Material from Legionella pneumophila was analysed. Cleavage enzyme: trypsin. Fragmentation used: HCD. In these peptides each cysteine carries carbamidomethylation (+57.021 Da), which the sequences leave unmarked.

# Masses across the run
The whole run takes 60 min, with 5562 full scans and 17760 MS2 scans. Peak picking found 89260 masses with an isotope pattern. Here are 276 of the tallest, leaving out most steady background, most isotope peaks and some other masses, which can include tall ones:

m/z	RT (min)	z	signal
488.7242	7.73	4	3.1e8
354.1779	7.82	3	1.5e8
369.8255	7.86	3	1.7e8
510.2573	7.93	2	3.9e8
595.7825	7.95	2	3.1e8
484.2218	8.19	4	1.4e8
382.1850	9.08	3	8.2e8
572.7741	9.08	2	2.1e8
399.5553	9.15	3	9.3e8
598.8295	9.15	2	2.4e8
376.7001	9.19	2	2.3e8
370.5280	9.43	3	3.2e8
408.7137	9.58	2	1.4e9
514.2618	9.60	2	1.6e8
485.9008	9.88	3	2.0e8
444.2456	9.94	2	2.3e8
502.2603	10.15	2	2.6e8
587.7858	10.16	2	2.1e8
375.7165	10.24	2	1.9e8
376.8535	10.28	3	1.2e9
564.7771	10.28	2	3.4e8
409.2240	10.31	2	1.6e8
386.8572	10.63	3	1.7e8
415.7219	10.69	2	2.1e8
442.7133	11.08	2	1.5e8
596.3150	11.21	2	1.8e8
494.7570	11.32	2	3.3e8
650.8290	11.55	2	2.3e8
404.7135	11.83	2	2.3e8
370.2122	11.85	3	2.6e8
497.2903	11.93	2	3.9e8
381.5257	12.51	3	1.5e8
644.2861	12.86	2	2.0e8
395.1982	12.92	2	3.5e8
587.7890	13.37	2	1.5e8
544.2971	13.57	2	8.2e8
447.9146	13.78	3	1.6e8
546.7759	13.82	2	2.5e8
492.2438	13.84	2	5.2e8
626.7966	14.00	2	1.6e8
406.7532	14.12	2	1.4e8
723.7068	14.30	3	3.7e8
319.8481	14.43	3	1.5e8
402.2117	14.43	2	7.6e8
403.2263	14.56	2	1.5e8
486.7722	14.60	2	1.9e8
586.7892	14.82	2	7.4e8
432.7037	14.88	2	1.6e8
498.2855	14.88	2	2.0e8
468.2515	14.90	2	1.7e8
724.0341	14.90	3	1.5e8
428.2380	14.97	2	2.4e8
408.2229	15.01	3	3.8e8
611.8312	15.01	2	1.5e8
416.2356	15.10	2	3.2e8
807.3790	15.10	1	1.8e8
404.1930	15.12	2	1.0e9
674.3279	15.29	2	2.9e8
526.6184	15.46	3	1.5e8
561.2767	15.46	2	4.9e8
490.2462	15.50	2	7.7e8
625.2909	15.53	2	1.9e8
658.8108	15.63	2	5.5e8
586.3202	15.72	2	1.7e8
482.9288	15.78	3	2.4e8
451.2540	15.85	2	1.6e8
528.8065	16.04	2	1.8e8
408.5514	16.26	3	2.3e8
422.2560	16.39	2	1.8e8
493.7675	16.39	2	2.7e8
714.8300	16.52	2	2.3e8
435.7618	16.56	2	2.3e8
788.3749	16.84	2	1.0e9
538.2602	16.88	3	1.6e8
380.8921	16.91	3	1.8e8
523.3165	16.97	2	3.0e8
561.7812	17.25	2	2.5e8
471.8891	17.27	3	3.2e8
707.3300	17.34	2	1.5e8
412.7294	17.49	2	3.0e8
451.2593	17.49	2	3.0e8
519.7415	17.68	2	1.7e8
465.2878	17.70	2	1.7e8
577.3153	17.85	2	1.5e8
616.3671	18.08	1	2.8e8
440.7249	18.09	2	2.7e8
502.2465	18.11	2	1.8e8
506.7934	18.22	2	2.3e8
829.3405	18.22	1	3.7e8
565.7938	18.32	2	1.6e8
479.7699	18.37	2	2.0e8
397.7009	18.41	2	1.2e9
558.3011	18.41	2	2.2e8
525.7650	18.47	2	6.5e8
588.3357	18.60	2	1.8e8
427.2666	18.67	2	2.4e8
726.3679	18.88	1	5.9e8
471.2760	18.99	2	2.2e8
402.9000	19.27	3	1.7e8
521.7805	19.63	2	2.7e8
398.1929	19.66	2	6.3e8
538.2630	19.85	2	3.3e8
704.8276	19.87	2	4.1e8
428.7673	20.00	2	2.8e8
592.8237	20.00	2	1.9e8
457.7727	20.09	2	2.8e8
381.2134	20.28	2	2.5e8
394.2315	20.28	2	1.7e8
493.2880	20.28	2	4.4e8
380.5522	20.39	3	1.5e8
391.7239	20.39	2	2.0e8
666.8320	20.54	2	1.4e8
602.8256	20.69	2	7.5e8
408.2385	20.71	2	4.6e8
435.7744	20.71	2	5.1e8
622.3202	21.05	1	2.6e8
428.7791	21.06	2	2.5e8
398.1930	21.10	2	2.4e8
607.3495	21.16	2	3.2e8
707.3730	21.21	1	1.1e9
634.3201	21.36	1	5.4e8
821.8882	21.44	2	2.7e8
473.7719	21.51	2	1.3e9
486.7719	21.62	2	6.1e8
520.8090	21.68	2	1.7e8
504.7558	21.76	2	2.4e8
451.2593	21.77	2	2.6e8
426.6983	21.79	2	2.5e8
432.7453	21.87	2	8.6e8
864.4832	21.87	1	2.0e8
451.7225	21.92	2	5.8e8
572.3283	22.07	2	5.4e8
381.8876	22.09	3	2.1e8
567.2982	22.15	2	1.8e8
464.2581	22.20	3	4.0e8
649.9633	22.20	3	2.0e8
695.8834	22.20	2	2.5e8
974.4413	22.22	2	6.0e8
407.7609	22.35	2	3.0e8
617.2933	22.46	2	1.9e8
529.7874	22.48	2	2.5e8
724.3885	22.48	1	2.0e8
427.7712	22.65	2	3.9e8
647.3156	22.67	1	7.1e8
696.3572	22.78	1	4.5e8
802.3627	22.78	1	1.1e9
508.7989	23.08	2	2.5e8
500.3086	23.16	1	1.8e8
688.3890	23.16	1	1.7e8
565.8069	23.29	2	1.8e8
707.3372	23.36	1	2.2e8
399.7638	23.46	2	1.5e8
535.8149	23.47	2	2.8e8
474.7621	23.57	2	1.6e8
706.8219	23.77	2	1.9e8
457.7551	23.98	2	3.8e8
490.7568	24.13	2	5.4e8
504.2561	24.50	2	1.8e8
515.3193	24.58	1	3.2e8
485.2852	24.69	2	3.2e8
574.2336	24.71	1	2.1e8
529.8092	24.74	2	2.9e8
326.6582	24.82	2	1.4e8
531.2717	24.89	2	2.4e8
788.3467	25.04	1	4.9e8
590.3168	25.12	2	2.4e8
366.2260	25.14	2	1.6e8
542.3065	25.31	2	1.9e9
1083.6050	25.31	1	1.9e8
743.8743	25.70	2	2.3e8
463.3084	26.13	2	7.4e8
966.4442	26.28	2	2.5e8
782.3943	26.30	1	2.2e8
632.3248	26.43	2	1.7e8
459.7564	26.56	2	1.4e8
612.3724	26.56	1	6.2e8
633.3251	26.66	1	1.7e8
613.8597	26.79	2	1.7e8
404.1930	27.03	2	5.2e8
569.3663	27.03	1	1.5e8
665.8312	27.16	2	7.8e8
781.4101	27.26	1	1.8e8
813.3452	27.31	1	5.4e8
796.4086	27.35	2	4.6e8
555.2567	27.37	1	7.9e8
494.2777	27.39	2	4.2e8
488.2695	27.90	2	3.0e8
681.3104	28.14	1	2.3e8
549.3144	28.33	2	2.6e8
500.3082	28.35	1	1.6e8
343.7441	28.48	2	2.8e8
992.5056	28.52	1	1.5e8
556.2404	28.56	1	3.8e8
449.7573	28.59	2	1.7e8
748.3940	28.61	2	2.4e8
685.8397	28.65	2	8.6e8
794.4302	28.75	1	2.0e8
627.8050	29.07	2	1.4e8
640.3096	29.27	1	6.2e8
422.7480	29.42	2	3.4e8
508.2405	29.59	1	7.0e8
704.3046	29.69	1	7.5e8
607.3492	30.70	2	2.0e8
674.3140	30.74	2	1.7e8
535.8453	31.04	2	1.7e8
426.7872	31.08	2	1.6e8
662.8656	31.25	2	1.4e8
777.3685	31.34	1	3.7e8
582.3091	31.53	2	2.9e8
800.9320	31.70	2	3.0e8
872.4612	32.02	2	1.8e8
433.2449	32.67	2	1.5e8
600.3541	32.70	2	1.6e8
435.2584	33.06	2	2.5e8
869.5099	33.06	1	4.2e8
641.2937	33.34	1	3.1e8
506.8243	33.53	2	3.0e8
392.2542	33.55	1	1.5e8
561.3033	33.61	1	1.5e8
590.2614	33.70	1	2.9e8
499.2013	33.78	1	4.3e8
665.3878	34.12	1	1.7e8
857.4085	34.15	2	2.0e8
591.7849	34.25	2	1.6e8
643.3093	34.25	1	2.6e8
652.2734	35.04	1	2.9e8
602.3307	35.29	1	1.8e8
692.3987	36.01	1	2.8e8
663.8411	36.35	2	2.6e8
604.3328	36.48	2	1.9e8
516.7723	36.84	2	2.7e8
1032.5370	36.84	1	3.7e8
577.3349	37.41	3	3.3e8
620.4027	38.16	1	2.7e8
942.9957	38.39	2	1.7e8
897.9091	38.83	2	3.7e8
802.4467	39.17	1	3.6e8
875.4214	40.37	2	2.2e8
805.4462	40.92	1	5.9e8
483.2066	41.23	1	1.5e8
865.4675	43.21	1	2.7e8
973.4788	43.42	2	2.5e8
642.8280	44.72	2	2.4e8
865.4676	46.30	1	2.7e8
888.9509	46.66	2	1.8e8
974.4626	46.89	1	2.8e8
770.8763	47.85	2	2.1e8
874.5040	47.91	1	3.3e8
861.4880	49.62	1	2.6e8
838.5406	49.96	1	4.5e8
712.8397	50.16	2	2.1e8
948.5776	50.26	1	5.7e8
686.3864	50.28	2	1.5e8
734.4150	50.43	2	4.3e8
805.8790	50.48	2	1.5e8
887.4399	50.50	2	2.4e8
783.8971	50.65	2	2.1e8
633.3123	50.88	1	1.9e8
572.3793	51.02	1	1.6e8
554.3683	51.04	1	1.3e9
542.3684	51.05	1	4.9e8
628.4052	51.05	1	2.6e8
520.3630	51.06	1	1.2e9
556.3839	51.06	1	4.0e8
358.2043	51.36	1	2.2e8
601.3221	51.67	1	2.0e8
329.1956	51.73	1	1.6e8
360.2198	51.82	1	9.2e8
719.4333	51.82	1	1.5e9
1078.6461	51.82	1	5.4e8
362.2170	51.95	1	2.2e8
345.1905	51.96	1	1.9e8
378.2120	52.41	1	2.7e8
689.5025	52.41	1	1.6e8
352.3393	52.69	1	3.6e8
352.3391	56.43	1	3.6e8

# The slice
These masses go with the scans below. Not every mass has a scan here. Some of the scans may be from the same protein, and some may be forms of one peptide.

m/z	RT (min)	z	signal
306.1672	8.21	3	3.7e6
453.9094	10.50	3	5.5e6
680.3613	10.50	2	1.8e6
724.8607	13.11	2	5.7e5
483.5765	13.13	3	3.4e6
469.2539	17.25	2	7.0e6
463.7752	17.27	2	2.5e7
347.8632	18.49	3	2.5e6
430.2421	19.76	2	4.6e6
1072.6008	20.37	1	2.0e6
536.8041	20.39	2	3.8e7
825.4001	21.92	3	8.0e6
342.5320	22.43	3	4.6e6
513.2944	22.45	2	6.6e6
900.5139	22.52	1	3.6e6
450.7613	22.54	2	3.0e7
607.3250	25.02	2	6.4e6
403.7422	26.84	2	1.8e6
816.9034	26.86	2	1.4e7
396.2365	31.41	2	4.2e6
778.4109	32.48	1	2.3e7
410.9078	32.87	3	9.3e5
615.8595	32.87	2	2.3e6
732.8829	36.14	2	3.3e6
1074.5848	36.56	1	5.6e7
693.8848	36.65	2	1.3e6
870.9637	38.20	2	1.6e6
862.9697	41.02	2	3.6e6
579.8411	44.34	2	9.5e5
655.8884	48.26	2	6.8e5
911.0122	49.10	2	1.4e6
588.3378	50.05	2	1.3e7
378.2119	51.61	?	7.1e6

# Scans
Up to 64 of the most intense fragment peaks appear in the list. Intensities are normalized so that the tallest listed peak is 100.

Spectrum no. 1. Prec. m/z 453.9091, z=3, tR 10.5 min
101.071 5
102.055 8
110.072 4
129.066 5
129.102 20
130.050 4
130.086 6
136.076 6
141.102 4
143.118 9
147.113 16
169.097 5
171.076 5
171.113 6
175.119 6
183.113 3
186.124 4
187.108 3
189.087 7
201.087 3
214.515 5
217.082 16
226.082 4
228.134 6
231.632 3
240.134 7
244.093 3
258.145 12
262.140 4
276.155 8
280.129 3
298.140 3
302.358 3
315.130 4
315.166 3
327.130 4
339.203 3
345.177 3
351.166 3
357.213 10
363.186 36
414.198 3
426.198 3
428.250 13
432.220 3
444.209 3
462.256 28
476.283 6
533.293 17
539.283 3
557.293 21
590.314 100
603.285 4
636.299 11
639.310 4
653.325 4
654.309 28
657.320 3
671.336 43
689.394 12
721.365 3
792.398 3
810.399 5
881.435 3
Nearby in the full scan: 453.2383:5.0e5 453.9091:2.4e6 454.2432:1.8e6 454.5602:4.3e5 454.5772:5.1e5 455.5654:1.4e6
Matched peaks:
y1	147.113
y2	276.155
y3	363.186
y4	462.256
y4²⁺	231.632
y5	533.293
y6	590.314
b2	258.145
b3	357.213
b4	428.250
b5	557.293
b6	671.336
y1-H2O	129.102
y1-NH3	130.086
y3-H2O	345.177
b2-H2O	240.134
b3-H2O	339.203
b5-H2O	539.283
b6-H2O	653.325
b6-NH3	654.309
b8-NH3	810.399
b9-NH3	881.435
internal-GA-CO	101.071
internal-GA	129.066
internal-VA-CO	143.118
internal-VS-H2O	169.097
internal-VA	171.113
internal-VS	187.108
internal-SE-CO	189.087
internal-AE	201.087
internal-SE	217.082
internal-EN-H2O	226.082
internal-VGA	228.134
internal-EN	244.093
internal-AEN	315.130
internal-GAVS	315.166
internal-VAEN	414.198
E immonium	102.055
Best match: KEVAENVGAVSEK (99%)
Protein: MCE family protein (I8Y58_001054, A0AAN5KQ56)

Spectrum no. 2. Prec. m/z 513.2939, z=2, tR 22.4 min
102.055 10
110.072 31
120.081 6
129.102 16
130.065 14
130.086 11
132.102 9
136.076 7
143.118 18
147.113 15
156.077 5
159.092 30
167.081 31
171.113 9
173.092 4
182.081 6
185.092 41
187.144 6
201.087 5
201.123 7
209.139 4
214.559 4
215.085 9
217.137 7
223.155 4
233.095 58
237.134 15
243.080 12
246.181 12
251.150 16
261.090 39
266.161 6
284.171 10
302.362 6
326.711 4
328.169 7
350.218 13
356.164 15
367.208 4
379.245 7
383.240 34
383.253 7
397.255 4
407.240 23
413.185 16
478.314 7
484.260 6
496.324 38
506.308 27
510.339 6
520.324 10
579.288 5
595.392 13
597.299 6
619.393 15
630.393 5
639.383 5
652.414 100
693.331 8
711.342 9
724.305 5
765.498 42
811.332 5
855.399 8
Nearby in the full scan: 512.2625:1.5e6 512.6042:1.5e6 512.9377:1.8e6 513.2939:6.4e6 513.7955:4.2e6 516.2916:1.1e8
Matched peaks:
y1	147.113
y2	246.181
y3	383.240
y4	496.324
y5	595.392
y6	652.414
y6²⁺	326.711
y7	765.498
y7²⁺	383.253
b2	261.090
y1-H2O	129.102
y1-NH3	130.086
y4-H2O	478.314
b2-H2O	243.080
b3-H2O	356.164
b4-H2O	413.185
a1	102.055
a2	233.095
internal-IG-CO	143.118
internal-IG	171.113
internal-HV-CO	209.139
internal-IH-CO	223.155
internal-HV	237.134
internal-IH	251.150
internal-VIH	350.218
internal-GVIH	407.240
H immonium	110.072
Best match: EMIGVIHVK (99%)
Protein: HlyC/CorC family transporter (JBK99_15300, A0AAN5Q2W8)

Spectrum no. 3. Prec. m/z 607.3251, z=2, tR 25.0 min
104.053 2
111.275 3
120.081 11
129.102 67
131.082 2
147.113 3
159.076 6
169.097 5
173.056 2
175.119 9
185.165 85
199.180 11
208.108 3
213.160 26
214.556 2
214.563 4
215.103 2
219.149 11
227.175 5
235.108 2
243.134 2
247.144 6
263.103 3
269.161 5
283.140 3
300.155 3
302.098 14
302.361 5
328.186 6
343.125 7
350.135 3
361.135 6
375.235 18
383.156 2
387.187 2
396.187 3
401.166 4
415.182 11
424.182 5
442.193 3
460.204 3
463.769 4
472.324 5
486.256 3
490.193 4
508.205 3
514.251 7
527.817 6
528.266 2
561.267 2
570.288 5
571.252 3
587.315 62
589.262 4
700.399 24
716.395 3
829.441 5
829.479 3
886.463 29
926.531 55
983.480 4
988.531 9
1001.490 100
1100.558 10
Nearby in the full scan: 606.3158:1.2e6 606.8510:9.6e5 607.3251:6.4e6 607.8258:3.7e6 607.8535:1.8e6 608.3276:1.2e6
Matched peaks:
y1	175.119
y3	375.235
y5	587.315
y6	700.399
y7	829.441
y8	886.463
y9	1001.490
y10	1100.558
b2	213.160
b3	328.186
b5	514.251
y5-NH3	570.288
y9-H2O	983.480
a2	185.165
a5	486.256
internal-DG	173.056
internal-VD	215.103
internal-EI	243.134
internal-GEI	300.155
internal-DGE	302.098
internal-VDGE	401.166
internal-DGEI	415.182
Best match: IVDGEIPDSIR (99%)
Protein: ATP binding protease component ClpA (cl, Q5ZXB4)

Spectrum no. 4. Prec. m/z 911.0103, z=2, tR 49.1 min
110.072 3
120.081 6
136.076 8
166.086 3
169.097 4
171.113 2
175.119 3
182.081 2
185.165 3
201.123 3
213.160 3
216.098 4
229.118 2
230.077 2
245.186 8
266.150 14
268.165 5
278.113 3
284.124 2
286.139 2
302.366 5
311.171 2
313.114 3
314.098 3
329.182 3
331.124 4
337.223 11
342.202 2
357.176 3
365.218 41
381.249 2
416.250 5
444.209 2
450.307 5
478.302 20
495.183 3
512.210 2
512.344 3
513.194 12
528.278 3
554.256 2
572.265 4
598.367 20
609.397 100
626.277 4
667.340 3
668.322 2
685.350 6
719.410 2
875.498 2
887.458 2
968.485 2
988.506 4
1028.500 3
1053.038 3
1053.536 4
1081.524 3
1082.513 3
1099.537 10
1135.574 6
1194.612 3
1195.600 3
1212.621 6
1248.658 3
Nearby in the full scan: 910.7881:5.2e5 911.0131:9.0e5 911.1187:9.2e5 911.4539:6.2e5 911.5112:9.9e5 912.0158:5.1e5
Matched peaks:
y2	245.186
y5	512.344
y6	609.397
b2	216.098
b3	329.182
b4	444.209
b5	572.265
b6	685.350
b9	1028.500
b10	1099.537
b11	1212.621
b3-H2O	311.171
b5-H2O	554.256
b6-H2O	667.340
b6-NH3	668.322
b10-H2O	1081.524
b10-NH3	1082.513
b11-H2O	1194.612
b11-NH3	1195.600
internal-PA	169.097
internal-AV	171.113
internal-VI-CO	185.165
internal-IS	201.123
internal-VI	213.160
internal-ID	229.118
internal-PPA	266.150
internal-PAV	268.165
internal-IDQ	357.176
internal-PPAV	365.218
internal-PAVI	381.249
internal-PPAVI	478.302
Best match: NTIDQISQQAIPPAVIL (99%)
Protein: MCE family protein (I8Y58_001054, A0AAN5KQ56)

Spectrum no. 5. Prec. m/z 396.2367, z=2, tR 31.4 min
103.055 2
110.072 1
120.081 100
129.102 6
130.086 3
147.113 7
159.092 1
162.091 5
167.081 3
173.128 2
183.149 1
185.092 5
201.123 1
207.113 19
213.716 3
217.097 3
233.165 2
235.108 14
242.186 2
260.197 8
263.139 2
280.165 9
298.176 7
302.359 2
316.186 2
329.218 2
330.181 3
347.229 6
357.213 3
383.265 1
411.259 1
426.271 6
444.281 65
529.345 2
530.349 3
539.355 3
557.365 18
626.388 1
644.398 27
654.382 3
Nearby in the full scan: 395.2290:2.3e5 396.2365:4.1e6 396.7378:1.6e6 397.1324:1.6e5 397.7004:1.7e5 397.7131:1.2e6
Matched peaks:
y1	147.113
y2	260.197
y3	347.229
y4	444.281
y5	557.365
y6	644.398
b2	235.108
y1-H2O	129.102
y1-NH3	130.086
y2-H2O	242.186
y3-H2O	329.218
y4-H2O	426.271
y5-H2O	539.355
y6-H2O	626.388
b2-H2O	217.097
b3-H2O	330.181
a2	207.113
internal-PS-H2O	167.081
internal-SI-CO	173.128
internal-PS	185.092
internal-SI	201.123
internal-SIP-H2O	280.165
internal-SIP	298.176
internal-IPSL	411.259
F immonium	120.081
Best match: FSIPSLK (99%)
Protein: ATP binding protease component ClpA (cl, Q5ZXB4)

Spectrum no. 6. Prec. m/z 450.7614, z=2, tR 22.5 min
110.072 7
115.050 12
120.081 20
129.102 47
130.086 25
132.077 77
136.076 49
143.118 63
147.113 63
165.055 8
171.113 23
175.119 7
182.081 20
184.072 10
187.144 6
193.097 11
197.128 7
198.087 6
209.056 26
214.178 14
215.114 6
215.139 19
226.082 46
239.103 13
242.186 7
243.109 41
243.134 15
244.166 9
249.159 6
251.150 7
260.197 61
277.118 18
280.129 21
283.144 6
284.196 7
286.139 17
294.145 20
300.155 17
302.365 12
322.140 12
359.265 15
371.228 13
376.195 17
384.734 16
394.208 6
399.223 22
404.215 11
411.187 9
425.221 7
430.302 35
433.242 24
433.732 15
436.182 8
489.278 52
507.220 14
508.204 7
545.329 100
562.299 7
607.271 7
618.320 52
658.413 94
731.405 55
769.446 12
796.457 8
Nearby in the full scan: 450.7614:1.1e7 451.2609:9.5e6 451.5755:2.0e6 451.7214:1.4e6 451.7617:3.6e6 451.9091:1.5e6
Matched peaks:
y1	147.113
y2	260.197
y3	359.265
y4	430.302
y5	545.329
y6	658.413
b2	243.109
y1-H2O	129.102
y1-NH3	130.086
y2-H2O	242.186
y7-NH3	769.446
y7-H2O²⁺	384.734
b2-NH3	226.082
a2	215.114
internal-AVL	284.196
internal-DAV	286.139
internal-LDA	300.155
internal-LDAV	399.223
Best match: NQLDAVLK (99%)
Protein: MCE family protein (I8Y58_001054, A0AAN5KQ56)

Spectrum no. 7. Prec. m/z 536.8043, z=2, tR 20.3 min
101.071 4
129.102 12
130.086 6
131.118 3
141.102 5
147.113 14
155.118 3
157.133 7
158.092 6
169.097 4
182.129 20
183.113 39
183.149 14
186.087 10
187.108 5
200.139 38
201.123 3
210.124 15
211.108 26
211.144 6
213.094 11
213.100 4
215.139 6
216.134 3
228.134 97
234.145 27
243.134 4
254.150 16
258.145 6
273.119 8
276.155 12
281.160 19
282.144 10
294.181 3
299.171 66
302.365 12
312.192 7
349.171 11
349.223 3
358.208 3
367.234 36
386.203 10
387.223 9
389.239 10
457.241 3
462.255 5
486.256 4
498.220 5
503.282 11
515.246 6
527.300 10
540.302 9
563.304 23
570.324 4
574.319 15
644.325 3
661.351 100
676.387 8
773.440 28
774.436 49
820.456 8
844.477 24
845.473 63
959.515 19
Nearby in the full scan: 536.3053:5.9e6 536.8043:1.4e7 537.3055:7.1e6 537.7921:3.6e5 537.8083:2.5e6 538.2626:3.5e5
Matched peaks:
y1	147.113
y2	276.155
y3	389.239
y4	503.282
y5	574.319
y6	661.351
y7	774.436
y8	845.473
y9	959.515
b2	228.134
b3	299.171
b6	570.324
y1-H2O	129.102
y1-NH3	130.086
y2-H2O	258.145
y4-NH3	486.256
y6-NH3	644.325
b2-H2O	210.124
b2-NH3	211.108
b3-H2O	281.160
b3-NH3	282.144
a2	200.139
internal-NA-CO	158.092
internal-IS-H2O	183.113
internal-NA	186.087
internal-IS	201.123
internal-LE-CO	215.139
internal-LE	243.134
internal-SAN	273.119
internal-NAIS	386.203
Best match: LNAISANLEK (99%)
Protein: MCE family protein (I8Y58_001054, A0AAN5KQ56)

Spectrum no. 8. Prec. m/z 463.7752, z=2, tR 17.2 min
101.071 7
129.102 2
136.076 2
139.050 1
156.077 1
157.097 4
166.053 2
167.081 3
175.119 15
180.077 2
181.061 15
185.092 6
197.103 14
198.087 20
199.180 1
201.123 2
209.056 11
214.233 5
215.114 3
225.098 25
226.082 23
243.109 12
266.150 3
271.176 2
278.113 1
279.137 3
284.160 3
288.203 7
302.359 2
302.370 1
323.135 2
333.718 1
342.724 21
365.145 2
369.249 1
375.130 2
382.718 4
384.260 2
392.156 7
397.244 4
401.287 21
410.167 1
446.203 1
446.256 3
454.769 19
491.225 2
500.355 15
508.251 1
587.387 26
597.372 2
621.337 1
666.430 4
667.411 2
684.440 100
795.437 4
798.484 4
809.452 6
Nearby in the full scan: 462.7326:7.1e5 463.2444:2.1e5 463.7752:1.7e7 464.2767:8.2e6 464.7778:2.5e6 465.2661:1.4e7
Matched peaks:
y1	175.119
y2	288.203
y3	401.287
y4	500.355
y5	587.387
y6	684.440
y6²⁺	342.724
y7	798.484
b2	243.109
y2-NH3	271.176
y3-NH3	384.260
y6-H2O	666.430
y6-NH3	667.411
y6-H2O²⁺	333.718
b2-H2O	225.098
b2-NH3	226.082
b3-NH3	323.135
b4-NH3	410.167
b5-H2O	508.251
b6-H2O	621.337
a1	101.071
a2	215.114
precursor-H2O²⁺	454.769
internal-PS-CO	157.097
internal-PS-H2O	167.081
internal-PS	185.092
internal-PSV-H2O	266.150
internal-PSV	284.160
internal-PSVI	397.244
Best match: QNPSVIIR (99%)
Protein: MCE family protein (I8Y58_001054, A0AAN5KQ56)

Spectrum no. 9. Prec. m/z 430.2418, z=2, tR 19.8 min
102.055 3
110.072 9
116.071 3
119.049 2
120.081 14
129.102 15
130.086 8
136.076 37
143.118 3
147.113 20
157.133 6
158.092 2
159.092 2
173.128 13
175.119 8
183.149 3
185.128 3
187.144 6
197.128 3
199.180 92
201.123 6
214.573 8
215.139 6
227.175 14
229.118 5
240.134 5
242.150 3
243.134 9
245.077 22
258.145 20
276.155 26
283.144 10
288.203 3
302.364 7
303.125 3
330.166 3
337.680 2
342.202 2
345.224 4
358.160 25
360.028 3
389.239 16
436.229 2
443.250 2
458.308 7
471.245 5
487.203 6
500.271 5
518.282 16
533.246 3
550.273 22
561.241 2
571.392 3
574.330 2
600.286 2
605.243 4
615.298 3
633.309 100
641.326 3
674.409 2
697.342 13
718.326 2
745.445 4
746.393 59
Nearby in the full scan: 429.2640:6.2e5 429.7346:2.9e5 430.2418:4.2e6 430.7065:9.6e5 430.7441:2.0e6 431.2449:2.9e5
Matched peaks:
y1	147.113
y2	276.155
y3	389.239
y4	518.282
y5	633.309
y6	746.393
b2	227.175
b3	342.202
b4	471.245
y1-H2O	129.102
y1-NH3	130.086
y2-H2O	258.145
y4-H2O	500.271
y5-H2O	615.298
a2	199.180
a4	443.250
internal-LD-CO	201.123
internal-EI-CO	215.139
internal-LD	229.118
internal-EI	243.134
internal-DE	245.077
internal-LDE	358.160
internal-DEIE	487.203
E immonium	102.055
Best match: LLDEIEK (99%)
Protein: ATP binding protease component ClpA (cl, Q5ZXB4)

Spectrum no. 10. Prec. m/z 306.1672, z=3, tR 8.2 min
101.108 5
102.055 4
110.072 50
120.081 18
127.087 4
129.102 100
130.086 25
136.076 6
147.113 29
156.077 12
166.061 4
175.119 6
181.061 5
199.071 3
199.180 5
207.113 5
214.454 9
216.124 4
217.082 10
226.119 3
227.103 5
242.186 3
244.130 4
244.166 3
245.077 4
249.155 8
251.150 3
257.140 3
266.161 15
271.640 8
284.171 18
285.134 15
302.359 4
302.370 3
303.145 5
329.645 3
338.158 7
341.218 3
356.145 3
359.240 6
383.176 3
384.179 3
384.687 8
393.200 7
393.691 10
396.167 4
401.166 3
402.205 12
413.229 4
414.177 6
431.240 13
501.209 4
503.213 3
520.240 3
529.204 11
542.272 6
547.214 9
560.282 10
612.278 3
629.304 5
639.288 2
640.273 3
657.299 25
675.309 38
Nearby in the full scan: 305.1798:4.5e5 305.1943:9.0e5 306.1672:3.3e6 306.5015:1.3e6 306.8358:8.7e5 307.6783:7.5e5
Matched peaks:
y1	147.113
y2	284.171
y3	431.240
y3²⁺	216.124
y4	560.282
y5	675.309
y5²⁺	338.158
y6²⁺	402.205
b2	242.186
y1-H2O	129.102
y1-NH3	130.086
y2-H2O	266.161
y3-H2O	413.229
y4-H2O	542.272
y4-H2O²⁺	271.640
y5-H2O	657.299
y5-NH3²⁺	329.645
y6-H2O²⁺	393.200
y6-NH3²⁺	393.691
internal-DE-CO	217.082
internal-KD	244.130
internal-DE	245.077
internal-FH-CO	257.140
internal-FH	285.134
internal-EFH-H2O	396.167
internal-EFH	414.177
internal-KDEF	520.240
internal-DEFH	529.204
K immonium	101.108
E immonium	102.055
H immonium	110.072
F immonium	120.081
Best match: IKDEFHK (99%)
Protein: HlyC/CorC family transporter (JBK99_15300, A0AAN5Q2W8)

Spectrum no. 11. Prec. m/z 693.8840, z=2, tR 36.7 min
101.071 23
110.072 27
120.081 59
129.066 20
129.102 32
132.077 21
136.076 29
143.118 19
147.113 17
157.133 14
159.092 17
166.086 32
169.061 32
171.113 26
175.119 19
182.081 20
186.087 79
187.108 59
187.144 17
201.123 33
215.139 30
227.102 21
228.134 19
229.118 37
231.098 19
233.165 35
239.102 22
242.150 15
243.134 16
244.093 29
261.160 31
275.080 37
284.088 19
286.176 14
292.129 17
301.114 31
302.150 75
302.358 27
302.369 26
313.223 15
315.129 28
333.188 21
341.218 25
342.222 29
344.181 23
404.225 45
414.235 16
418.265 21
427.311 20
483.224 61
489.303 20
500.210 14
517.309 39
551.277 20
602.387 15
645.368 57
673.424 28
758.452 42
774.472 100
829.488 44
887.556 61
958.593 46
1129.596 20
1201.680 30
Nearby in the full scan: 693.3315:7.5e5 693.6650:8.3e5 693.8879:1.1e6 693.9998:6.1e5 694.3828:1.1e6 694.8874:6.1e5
Matched peaks:
y1	147.113
y4	418.265
y5	489.303
y6	602.387
y7	673.424
y8	774.472
y9	887.556
y10	958.593
y12	1201.680
b2	186.087
b3	301.114
b5	500.210
y1-H2O	129.102
y3-H2O	313.223
b2-NH3	169.061
b3-NH3	284.088
internal-AIT	286.176
internal-DQA	315.129
internal-QAIT	414.235
Q immonium	101.071
Best match: GQDQAITALASAIK (99%)
Protein: ATP binding protease component ClpA (cl, Q5ZXB4)

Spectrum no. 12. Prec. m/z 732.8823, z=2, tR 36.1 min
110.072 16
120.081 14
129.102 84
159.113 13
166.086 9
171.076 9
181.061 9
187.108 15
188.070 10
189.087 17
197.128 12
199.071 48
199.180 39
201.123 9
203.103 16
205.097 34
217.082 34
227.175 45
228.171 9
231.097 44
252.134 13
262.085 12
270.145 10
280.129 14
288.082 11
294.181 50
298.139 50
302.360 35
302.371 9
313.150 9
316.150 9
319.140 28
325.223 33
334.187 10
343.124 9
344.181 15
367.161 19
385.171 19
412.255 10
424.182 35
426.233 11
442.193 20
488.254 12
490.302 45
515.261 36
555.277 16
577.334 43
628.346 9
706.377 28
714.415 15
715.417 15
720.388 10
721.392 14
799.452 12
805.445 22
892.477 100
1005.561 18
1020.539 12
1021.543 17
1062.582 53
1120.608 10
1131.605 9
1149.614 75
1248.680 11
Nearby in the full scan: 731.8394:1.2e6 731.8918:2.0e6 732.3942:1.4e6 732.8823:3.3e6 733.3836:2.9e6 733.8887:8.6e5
Matched peaks:
y1	166.086
y2	294.181
y4	490.302
y5	577.334
y6	706.377
y7	805.445
y8	892.477
y9	1005.561
y10	1062.582
y11	1149.614
y12	1248.680
b2	217.082
b3	316.150
y11-H2O	1131.605
b2-H2O	199.071
b3-H2O	298.139
b4-H2O	385.171
b5-H2O	442.193
b6-H2O	555.277
a2	189.087
internal-SV-CO	159.113
internal-SV	187.108
internal-PV	197.128
internal-LS	201.123
internal-VK	228.171
internal-PVK	325.223
internal-SPVK	412.255
F immonium	120.081
Best match: ESVSGLSVESPVKF (99%)
Protein: MCE family protein (I8Y58_001054, A0AAN5KQ56)

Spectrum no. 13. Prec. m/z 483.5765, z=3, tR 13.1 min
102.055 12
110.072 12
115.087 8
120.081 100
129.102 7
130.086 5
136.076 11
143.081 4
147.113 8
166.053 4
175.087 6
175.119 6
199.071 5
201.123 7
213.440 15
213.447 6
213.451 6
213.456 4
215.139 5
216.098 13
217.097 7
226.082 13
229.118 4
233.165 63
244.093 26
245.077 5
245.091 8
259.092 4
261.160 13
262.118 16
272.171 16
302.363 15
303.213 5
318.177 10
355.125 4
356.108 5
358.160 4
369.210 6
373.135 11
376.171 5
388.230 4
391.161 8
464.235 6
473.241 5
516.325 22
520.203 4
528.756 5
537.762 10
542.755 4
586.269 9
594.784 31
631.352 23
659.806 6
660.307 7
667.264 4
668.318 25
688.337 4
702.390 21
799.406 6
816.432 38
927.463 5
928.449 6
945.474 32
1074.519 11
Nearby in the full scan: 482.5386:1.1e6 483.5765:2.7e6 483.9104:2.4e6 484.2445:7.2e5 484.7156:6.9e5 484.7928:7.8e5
Matched peaks:
y1	147.113
y2	303.213
y4	516.325
y5	631.352
y6	702.390
y7	816.432
y8	945.474
y8²⁺	473.241
y9	1074.519
y9²⁺	537.762
y10²⁺	594.784
y11²⁺	668.318
b2	261.160
y1-H2O	129.102
y1-NH3	130.086
y7-NH3	799.406
y8-H2O	927.463
y8-NH3	928.449
y8-H2O²⁺	464.235
y9-H2O²⁺	528.756
y10-NH3²⁺	586.269
y11-NH3²⁺	659.806
a2	233.165
internal-NE-CO	216.098
internal-NE-H2O	226.082
internal-NE	244.093
internal-EE	259.092
internal-FN	262.118
internal-NEE-H2O	355.125
internal-NEE	373.135
internal-FNE	391.161
internal-FNEE	520.203
E immonium	102.055
F immonium	120.081
y11-NH3²⁺+i	660.307
Best match: IFNEENADNVRK (99%)
Protein: MCE family protein (I8Y58_001054, A0AAN5KQ56)

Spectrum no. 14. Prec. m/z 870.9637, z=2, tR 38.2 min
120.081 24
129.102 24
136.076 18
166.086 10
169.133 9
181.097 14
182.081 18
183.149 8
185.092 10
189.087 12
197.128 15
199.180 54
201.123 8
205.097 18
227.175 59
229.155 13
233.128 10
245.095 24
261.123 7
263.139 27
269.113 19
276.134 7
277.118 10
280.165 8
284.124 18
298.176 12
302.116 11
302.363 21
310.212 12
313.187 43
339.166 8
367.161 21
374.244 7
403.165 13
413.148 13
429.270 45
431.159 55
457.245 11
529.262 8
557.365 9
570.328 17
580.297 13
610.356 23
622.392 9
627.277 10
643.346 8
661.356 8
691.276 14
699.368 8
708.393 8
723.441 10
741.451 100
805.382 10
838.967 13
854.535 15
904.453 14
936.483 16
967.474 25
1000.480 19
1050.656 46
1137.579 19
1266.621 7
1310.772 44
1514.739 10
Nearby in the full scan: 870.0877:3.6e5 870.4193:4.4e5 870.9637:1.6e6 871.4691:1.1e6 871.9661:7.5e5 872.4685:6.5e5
Matched peaks:
y4	429.270
y5	557.365
y7	741.451
y8	854.535
y10	1050.656
y12	1310.772
b2	245.095
b3	302.116
b4	431.159
b6	691.276
b9	1000.480
y2-H2O	227.175
y7-H2O	723.441
b2-CH4SO	181.097
b4-CH4SO	367.161
b4-H2O	413.148
b6-CH4SO	627.277
b9-CH4SO	936.483
a4	403.165
precursor-CH4SO²⁺	838.967
internal-IPS-H2O	280.165
internal-PGE	284.124
internal-IPS	298.176
internal-PVI	310.212
internal-PSK	313.187
internal-PYPV	457.245
internal-PYPVI	570.328
internal-PSKPSL	610.356
internal-PVIPSK	622.392
Y immonium	136.076
Best match: M[Oxidation]PGEPYPVIPSKPSLL (99%)
Protein: MCE family protein (I8Y58_001054, A0AAN5KQ56)

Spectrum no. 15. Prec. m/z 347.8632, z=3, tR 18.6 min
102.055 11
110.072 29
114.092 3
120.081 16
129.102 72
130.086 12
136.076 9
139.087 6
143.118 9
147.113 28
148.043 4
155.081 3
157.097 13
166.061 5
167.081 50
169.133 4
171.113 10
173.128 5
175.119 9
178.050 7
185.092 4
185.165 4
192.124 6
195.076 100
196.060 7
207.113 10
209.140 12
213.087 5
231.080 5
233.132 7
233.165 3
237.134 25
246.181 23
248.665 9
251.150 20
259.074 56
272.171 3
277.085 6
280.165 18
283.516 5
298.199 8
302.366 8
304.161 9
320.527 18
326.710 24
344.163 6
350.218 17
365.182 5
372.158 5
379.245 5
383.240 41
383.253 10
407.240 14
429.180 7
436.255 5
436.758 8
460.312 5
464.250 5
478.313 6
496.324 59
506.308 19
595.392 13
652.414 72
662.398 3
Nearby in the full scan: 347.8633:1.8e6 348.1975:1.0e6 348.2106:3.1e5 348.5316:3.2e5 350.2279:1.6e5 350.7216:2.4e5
Against scan 2, the neutral mass is about 15.99 Da heavier. Shared peaks include scan 2's y1, y2, y3, y4, y5, y6, y6²⁺ and y7²⁺. Moved by the same mass: scan 2's b2 to 277.085.
Matched peaks:
y1	147.113
y2	246.181
y3	383.240
y3²⁺	192.124
y4	496.324
y4²⁺	248.665
y5	595.392
y5²⁺	298.199
y6	652.414
y6²⁺	326.710
y7²⁺	383.253
b2	277.085
y1-H2O	129.102
y1-NH3	130.086
y4-H2O	478.313
b2-CH4SO	213.087
b2-H2O	259.074
b3-H2O	372.158
b4-H2O	429.180
a1	102.055
internal-IG-CO	143.118
internal-GV	157.097
internal-IG	171.113
internal-HV-CO	209.140
internal-HV	237.134
internal-IH	251.150
internal-VIH	350.218
internal-GVIH	407.240
H immonium	110.072
Best match: EM[Oxidation]IGVIHVK (99%)
Protein: HlyC/CorC family transporter (JBK99_15300, A0AAN5Q2W8)

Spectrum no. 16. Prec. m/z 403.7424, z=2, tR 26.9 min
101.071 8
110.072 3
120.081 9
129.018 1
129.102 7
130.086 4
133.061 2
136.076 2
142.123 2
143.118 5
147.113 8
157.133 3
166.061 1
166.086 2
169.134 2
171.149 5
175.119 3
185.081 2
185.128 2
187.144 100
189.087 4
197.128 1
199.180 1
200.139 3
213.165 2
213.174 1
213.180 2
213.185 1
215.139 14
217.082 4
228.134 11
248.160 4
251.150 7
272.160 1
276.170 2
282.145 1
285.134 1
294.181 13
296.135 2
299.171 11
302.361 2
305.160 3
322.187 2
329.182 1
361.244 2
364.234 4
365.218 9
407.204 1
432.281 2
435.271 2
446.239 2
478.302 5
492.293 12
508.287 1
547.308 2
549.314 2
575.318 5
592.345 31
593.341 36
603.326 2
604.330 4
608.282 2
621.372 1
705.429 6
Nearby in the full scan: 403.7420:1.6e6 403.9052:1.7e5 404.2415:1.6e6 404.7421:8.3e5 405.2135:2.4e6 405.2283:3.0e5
Matched peaks:
y1	147.113
y2	294.181
y3	365.218
y4	478.302
y5	592.345
y6	705.429
b2	215.139
b3	329.182
y1-H2O	129.102
y1-NH3	130.086
y2-H2O	276.170
y5-NH3	575.318
b2-H2O	197.128
a2	187.144
internal-LA-CO	157.133
internal-LA	185.128
internal-LN-CO	200.139
internal-LN	228.134
internal-NLA	299.171
internal-NLAF	446.239
F immonium	120.081
Best match: TLNLAFK (99%)
Protein: ATP binding protease component ClpA (cl, Q5ZXB4)

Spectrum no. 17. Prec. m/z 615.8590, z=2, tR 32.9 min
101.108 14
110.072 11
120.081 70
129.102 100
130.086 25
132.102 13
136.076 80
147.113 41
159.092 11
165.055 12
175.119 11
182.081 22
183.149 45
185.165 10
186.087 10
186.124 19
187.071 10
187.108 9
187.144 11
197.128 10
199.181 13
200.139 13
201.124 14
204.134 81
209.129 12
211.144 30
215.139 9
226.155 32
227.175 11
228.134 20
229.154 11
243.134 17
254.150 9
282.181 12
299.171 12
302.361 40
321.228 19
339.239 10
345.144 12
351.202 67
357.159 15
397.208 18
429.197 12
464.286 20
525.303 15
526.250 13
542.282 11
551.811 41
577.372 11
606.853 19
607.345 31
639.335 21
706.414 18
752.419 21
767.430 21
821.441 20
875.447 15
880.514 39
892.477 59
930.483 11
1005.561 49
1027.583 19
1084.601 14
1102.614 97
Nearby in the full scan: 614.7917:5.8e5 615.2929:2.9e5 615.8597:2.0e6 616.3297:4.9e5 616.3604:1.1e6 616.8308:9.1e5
Matched peaks:
y1	147.113
y2	204.134
y3	351.202
y4	464.286
y5	577.372
y6	706.414
y7	821.441
y8	892.477
y9	1005.561
y10	1102.614
y10²⁺	551.811
b2	226.155
b3	339.239
b5	525.303
b7	767.430
b8	880.514
b9	1027.583
b10	1084.601
y1-H2O	129.102
y1-NH3	130.086
y2-H2O	186.124
y2-NH3	187.108
y8-NH3	875.447
b2-NH3	209.129
b3-H2O	321.228
b5-H2O²⁺	254.150
a1	101.108
precursor-H2O²⁺	606.853
precursor-NH3²⁺	607.345
internal-PL-CO	183.149
internal-AD	187.071
internal-LL-CO	199.181
internal-PL	211.144
internal-EL-CO	215.139
internal-LL	227.175
internal-EL	243.134
internal-PLA	282.181
internal-PLAD	397.208
internal-LADE	429.197
internal-PLADE	526.250
internal-PLADEL	639.335
F immonium	120.081
Best match: KPLADELLFGK (99%)
Protein: ATP binding protease component ClpA (cl, Q5ZXB4)

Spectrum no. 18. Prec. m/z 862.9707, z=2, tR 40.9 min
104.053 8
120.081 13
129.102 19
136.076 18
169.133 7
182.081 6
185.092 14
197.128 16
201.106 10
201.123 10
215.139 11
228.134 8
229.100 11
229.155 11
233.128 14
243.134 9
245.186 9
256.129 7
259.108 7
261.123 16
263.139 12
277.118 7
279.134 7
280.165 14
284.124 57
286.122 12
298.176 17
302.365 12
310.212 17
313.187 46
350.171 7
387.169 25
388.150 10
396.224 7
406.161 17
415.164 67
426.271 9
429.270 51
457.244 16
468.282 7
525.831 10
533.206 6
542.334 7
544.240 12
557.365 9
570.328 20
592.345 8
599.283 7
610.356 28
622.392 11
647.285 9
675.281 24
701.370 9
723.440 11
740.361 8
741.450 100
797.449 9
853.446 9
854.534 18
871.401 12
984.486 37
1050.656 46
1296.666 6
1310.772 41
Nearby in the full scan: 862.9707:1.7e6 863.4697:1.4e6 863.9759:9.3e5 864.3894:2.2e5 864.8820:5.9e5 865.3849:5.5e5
Against scan 14, this peptide measures about 15.99 Da lighter. Shared peaks include scan 14's y4, y5, y7, y8, y10 and y12. Shifted by that mass: that scan's b3 to 286.122, b4 to 415.164, b6 to 675.281, b9 to 984.486.
Matched peaks:
y2	245.186
y4	429.270
y5	557.365
y7	741.450
y8	854.534
y10	1050.656
y10²⁺	525.831
y12	1310.772
y15²⁺	797.449
b2	229.100
b3	286.122
b4	415.164
b6	675.281
b8	871.401
b9	984.486
b12	1296.666
y7-H2O	723.440
a2	201.106
a4	387.169
a6	647.285
internal-PV-CO	169.133
internal-PS	185.092
internal-PV	197.128
internal-SL	201.123
internal-PY-CO	233.128
internal-PY	261.123
internal-IPS-H2O	280.165
internal-PGE	284.124
internal-IPS	298.176
internal-PVI	310.212
internal-PSK	313.187
internal-IPSK	426.271
internal-PYPV	457.244
internal-PGEPY	544.240
internal-PYPVI	570.328
internal-PSKPSL	610.356
internal-PVIPSK	622.392
M immonium	104.053
Y immonium	136.076
Best match: MPGEPYPVIPSKPSLL (99%)
Protein: MCE family protein (I8Y58_001054, A0AAN5KQ56)

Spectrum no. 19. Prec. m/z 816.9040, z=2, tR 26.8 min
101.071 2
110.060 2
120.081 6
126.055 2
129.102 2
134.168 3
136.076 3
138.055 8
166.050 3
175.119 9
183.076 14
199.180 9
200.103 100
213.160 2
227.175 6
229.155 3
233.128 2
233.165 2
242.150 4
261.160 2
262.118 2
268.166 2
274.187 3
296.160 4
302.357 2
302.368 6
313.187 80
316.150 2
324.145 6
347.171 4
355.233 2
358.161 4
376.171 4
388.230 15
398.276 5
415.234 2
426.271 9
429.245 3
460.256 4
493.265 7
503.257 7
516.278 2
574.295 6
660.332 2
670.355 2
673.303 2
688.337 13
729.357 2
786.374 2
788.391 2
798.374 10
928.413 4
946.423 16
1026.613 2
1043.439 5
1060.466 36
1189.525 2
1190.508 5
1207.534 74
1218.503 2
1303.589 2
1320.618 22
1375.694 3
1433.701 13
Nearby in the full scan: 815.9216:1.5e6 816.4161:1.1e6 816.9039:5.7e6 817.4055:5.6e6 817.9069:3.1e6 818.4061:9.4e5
Matched peaks:
y1	175.119
y2	274.187
y3	388.230
y4	503.257
y5	574.295
y6	688.337
y8	946.423
y9	1060.466
y10	1207.534
y11	1320.618
y12	1433.701
b2	200.103
b3	313.187
b4	426.271
y8-H2O	928.413
y9-NH3	1043.439
y10-H2O	1189.525
y10-NH3	1190.508
y11-NH3	1303.589
b2-NH3	183.076
b3-NH3	296.160
b6-NH3	670.355
a4	398.276
internal-LI-CO	199.180
internal-LI	227.175
internal-IF-CO	233.165
internal-QL	242.150
internal-IF	261.160
internal-FN	262.118
internal-QLI	355.233
Q immonium	101.071
F immonium	120.081
Best match: AQLIFNEENADNVR (99%)
Protein: MCE family protein (I8Y58_001054, A0AAN5KQ56)

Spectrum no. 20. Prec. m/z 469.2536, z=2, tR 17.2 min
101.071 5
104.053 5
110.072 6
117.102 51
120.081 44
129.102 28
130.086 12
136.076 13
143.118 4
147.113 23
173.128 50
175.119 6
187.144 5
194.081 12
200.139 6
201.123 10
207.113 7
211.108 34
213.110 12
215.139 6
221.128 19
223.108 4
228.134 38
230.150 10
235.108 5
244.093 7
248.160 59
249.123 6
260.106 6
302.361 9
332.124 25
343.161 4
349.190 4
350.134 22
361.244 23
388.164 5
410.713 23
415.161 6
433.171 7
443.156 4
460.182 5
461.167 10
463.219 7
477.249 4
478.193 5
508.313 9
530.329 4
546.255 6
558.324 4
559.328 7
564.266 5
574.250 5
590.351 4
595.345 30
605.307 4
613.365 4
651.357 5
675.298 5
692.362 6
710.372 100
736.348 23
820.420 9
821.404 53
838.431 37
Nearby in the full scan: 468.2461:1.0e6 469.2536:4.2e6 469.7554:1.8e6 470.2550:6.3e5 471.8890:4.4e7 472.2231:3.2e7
Matched peaks:
y1	147.113
y2	248.160
y3	361.244
y4	508.313
y5	595.345
y6	710.372
y7	838.431
b2	228.134
b3	343.161
y1-H2O	129.102
y1-NH3	130.086
y2-H2O	230.150
y6-H2O	692.362
y7-H2O	820.420
y7-NH3	821.404
y7-H2O²⁺	410.713
b2-NH3	211.108
a2	200.139
internal-IT-CO	187.144
internal-SF-CO	207.113
internal-IT	215.139
internal-SF	235.108
internal-QD	244.093
internal-DSF-H2O	332.124
internal-DSF	350.134
internal-DSFI	463.219
internal-QDSF	478.193
Q immonium	101.071
F immonium	120.081
Best match: VQDSFITK (99%)
Protein: HlyC/CorC family transporter (JBK99_15300, A0AAN5Q2W8)

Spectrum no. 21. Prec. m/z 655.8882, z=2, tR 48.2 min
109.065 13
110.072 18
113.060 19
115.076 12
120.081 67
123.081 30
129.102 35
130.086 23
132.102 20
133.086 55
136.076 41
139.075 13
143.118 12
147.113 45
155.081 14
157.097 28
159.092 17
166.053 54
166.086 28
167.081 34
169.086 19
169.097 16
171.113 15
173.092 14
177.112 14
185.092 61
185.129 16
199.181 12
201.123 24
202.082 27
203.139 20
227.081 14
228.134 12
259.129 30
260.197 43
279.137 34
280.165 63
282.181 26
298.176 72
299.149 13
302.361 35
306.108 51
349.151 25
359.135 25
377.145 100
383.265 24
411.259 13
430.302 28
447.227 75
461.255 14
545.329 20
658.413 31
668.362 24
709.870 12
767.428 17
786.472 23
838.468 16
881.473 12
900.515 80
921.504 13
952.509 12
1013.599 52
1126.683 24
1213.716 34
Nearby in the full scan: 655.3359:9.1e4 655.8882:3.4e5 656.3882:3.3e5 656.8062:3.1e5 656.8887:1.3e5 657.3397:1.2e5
Against scan 6, the neutral mass is about 410.25 Da heavier. The peaks in common include that scan's y1, y2, y4, y5 and y6.
Matched peaks:
y1	147.113
y2	260.197
y4	430.302
y5	545.329
y6	658.413
y7	786.472
y8	900.515
y9	1013.599
y10	1126.683
y11	1213.716
b2	185.092
b3	298.176
b4	411.259
b8	881.473
b9	952.509
y1-H2O	129.102
y1-NH3	130.086
b2-H2O	167.081
b3-H2O	280.165
a2	157.097
a4	383.265
Best match: PSLLNQLDAVLK (99%)
Protein: MCE family protein (I8Y58_001054, A0AAN5KQ56)

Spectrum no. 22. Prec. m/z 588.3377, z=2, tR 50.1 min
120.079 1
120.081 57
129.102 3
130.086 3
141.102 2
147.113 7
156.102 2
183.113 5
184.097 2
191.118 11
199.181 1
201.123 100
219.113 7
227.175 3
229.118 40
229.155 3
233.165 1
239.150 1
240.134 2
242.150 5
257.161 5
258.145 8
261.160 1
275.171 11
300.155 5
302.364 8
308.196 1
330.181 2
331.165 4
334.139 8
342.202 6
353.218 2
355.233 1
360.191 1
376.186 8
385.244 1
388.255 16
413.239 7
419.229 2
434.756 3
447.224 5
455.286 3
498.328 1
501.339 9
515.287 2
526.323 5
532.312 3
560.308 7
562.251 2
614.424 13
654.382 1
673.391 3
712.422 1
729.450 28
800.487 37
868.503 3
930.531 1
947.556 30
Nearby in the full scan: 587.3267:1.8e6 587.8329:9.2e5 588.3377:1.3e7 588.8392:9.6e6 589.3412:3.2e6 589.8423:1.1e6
Matched peaks:
y1	147.113
y2	275.171
y3	388.255
y4	501.339
y5	614.424
y6	729.450
y7	800.487
y8	947.556
b2	229.118
b3	376.186
b4	447.224
b5	562.251
y1-H2O	129.102
y1-NH3	130.086
y2-H2O	257.161
y2-NH3	258.145
y6-NH3	712.422
y8-NH3	930.531
a2	201.123
a4	419.229
internal-FA-CO	191.118
internal-LL-CO	199.181
internal-FA	219.113
internal-LL	227.175
internal-LF-CO	233.165
internal-LQ	242.150
internal-LF	261.160
internal-ADL	300.155
internal-FAD	334.139
internal-DLL	342.202
internal-LLQ	355.233
internal-ADLL	413.239
internal-DLLL	455.286
F immonium	120.081
Best match: DLFADLLLQK (99%)
Protein: HlyC/CorC family transporter (JBK99_15300, A0AAN5Q2W8)

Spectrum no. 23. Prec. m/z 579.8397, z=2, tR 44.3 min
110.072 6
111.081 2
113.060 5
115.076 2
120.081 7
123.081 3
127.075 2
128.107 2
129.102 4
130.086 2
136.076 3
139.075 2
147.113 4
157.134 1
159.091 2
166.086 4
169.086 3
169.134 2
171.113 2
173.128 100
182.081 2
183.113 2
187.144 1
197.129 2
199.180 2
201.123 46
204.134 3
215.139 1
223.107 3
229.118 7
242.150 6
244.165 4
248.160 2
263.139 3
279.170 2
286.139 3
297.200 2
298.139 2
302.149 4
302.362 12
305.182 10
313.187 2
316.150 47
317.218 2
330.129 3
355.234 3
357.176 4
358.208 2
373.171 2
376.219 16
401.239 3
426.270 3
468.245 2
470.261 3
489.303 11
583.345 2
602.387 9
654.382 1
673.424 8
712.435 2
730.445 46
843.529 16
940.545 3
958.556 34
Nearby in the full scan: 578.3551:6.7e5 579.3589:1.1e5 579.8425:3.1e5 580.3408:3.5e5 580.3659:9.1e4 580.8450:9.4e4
Matched peaks:
y1	147.113
y2	248.160
y3	305.182
y4	376.219
y5	489.303
y6	602.387
y7	673.424
y8	730.445
y9	843.529
y10	958.556
b2	201.123
b3	316.150
y1-H2O	129.102
y1-NH3	130.086
y4-H2O	358.208
y8-H2O	712.435
y10-H2O	940.545
b2-H2O	183.113
b3-H2O	298.139
b5-H2O	468.245
a2	173.128
internal-LG	171.113
internal-LD	229.118
internal-LGA	242.150
internal-DLG	286.139
internal-LGAL	355.234
internal-DLGA	357.176
Best match: SLDLGALLAGTK (99%)
Protein: ATP binding protease component ClpA (cl, Q5ZXB4)

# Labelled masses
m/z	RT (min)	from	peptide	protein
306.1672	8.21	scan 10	IKDEFHK	HlyC/CorC family transporter (A0AAN5Q2W8)
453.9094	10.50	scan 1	KEVAENVGAVSEK	MCE family protein (A0AAN5KQ56)
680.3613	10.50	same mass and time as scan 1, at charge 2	KEVAENVGAVSEK	MCE family protein (A0AAN5KQ56)
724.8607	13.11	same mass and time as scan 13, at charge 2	IFNEENADNVRK	MCE family protein (A0AAN5KQ56)
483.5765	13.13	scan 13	IFNEENADNVRK	MCE family protein (A0AAN5KQ56)
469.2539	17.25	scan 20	VQDSFITK	HlyC/CorC family transporter (A0AAN5Q2W8)
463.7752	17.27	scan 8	QNPSVIIR	MCE family protein (A0AAN5KQ56)
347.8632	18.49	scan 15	EM[Oxidation]IGVIHVK	HlyC/CorC family transporter (A0AAN5Q2W8)
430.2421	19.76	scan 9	LLDEIEK	ATP binding protease component ClpA (Q5ZXB4)
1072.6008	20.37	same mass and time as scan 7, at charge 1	LNAISANLEK	MCE family protein (A0AAN5KQ56)
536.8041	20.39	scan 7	LNAISANLEK	MCE family protein (A0AAN5KQ56)
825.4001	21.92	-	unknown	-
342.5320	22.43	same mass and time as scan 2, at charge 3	EMIGVIHVK	HlyC/CorC family transporter (A0AAN5Q2W8)
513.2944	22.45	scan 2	EMIGVIHVK	HlyC/CorC family transporter (A0AAN5Q2W8)
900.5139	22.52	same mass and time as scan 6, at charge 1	NQLDAVLK	MCE family protein (A0AAN5KQ56)
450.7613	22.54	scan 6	NQLDAVLK	MCE family protein (A0AAN5KQ56)
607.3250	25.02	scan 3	IVDGEIPDSIR	ATP binding protease component ClpA (Q5ZXB4)
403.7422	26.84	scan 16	TLNLAFK	ATP binding protease component ClpA (Q5ZXB4)
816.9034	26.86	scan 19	AQLIFNEENADNVR	MCE family protein (A0AAN5KQ56)
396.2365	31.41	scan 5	FSIPSLK	ATP binding protease component ClpA (Q5ZXB4)
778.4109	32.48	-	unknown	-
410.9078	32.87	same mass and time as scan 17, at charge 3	KPLADELLFGK	ATP binding protease component ClpA (Q5ZXB4)
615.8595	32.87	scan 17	KPLADELLFGK	ATP binding protease component ClpA (Q5ZXB4)
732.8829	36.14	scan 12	ESVSGLSVESPVKF	MCE family protein (A0AAN5KQ56)
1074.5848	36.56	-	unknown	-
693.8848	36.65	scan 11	GQDQAITALASAIK	ATP binding protease component ClpA (Q5ZXB4)
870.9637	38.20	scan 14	M[Oxidation]PGEPYPVIPSKPSLL	MCE family protein (A0AAN5KQ56)
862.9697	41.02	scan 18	MPGEPYPVIPSKPSLL	MCE family protein (A0AAN5KQ56)
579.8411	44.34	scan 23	SLDLGALLAGTK	ATP binding protease component ClpA (Q5ZXB4)
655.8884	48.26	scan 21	PSLLNQLDAVLK	MCE family protein (A0AAN5KQ56)
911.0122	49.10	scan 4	NTIDQISQQAIPPAVIL	MCE family protein (A0AAN5KQ56)
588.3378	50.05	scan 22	DLFADLLLQK	HlyC/CorC family transporter (A0AAN5Q2W8)
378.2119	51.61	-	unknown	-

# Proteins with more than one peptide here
- Scans 1, 4, 6, 7, 8, 12, 13, 14, 18, 19 and 21: 10 peptides of MCE family protein (I8Y58_001054, A0AAN5KQ56). These scans cover residues 46-59, 126-176, 253-269, 273-282 and 289-296 of its 307 residues.
- Scans 2, 10, 15, 20 and 22: 4 peptides of HlyC/CorC family transporter (JBK99_15300, A0AAN5Q2W8). These scans cover residues 261-279, 341-347 and 421-428 of its 439 residues.
- Scans 3, 5, 9, 11, 16, 17 and 23: 7 peptides of ATP binding protease component ClpA (cl, Q5ZXB4). These scans cover residues 11-17, 236-246, 252-263, 378-384, 467-480, 567-573 and 719-729 of its 757 residues.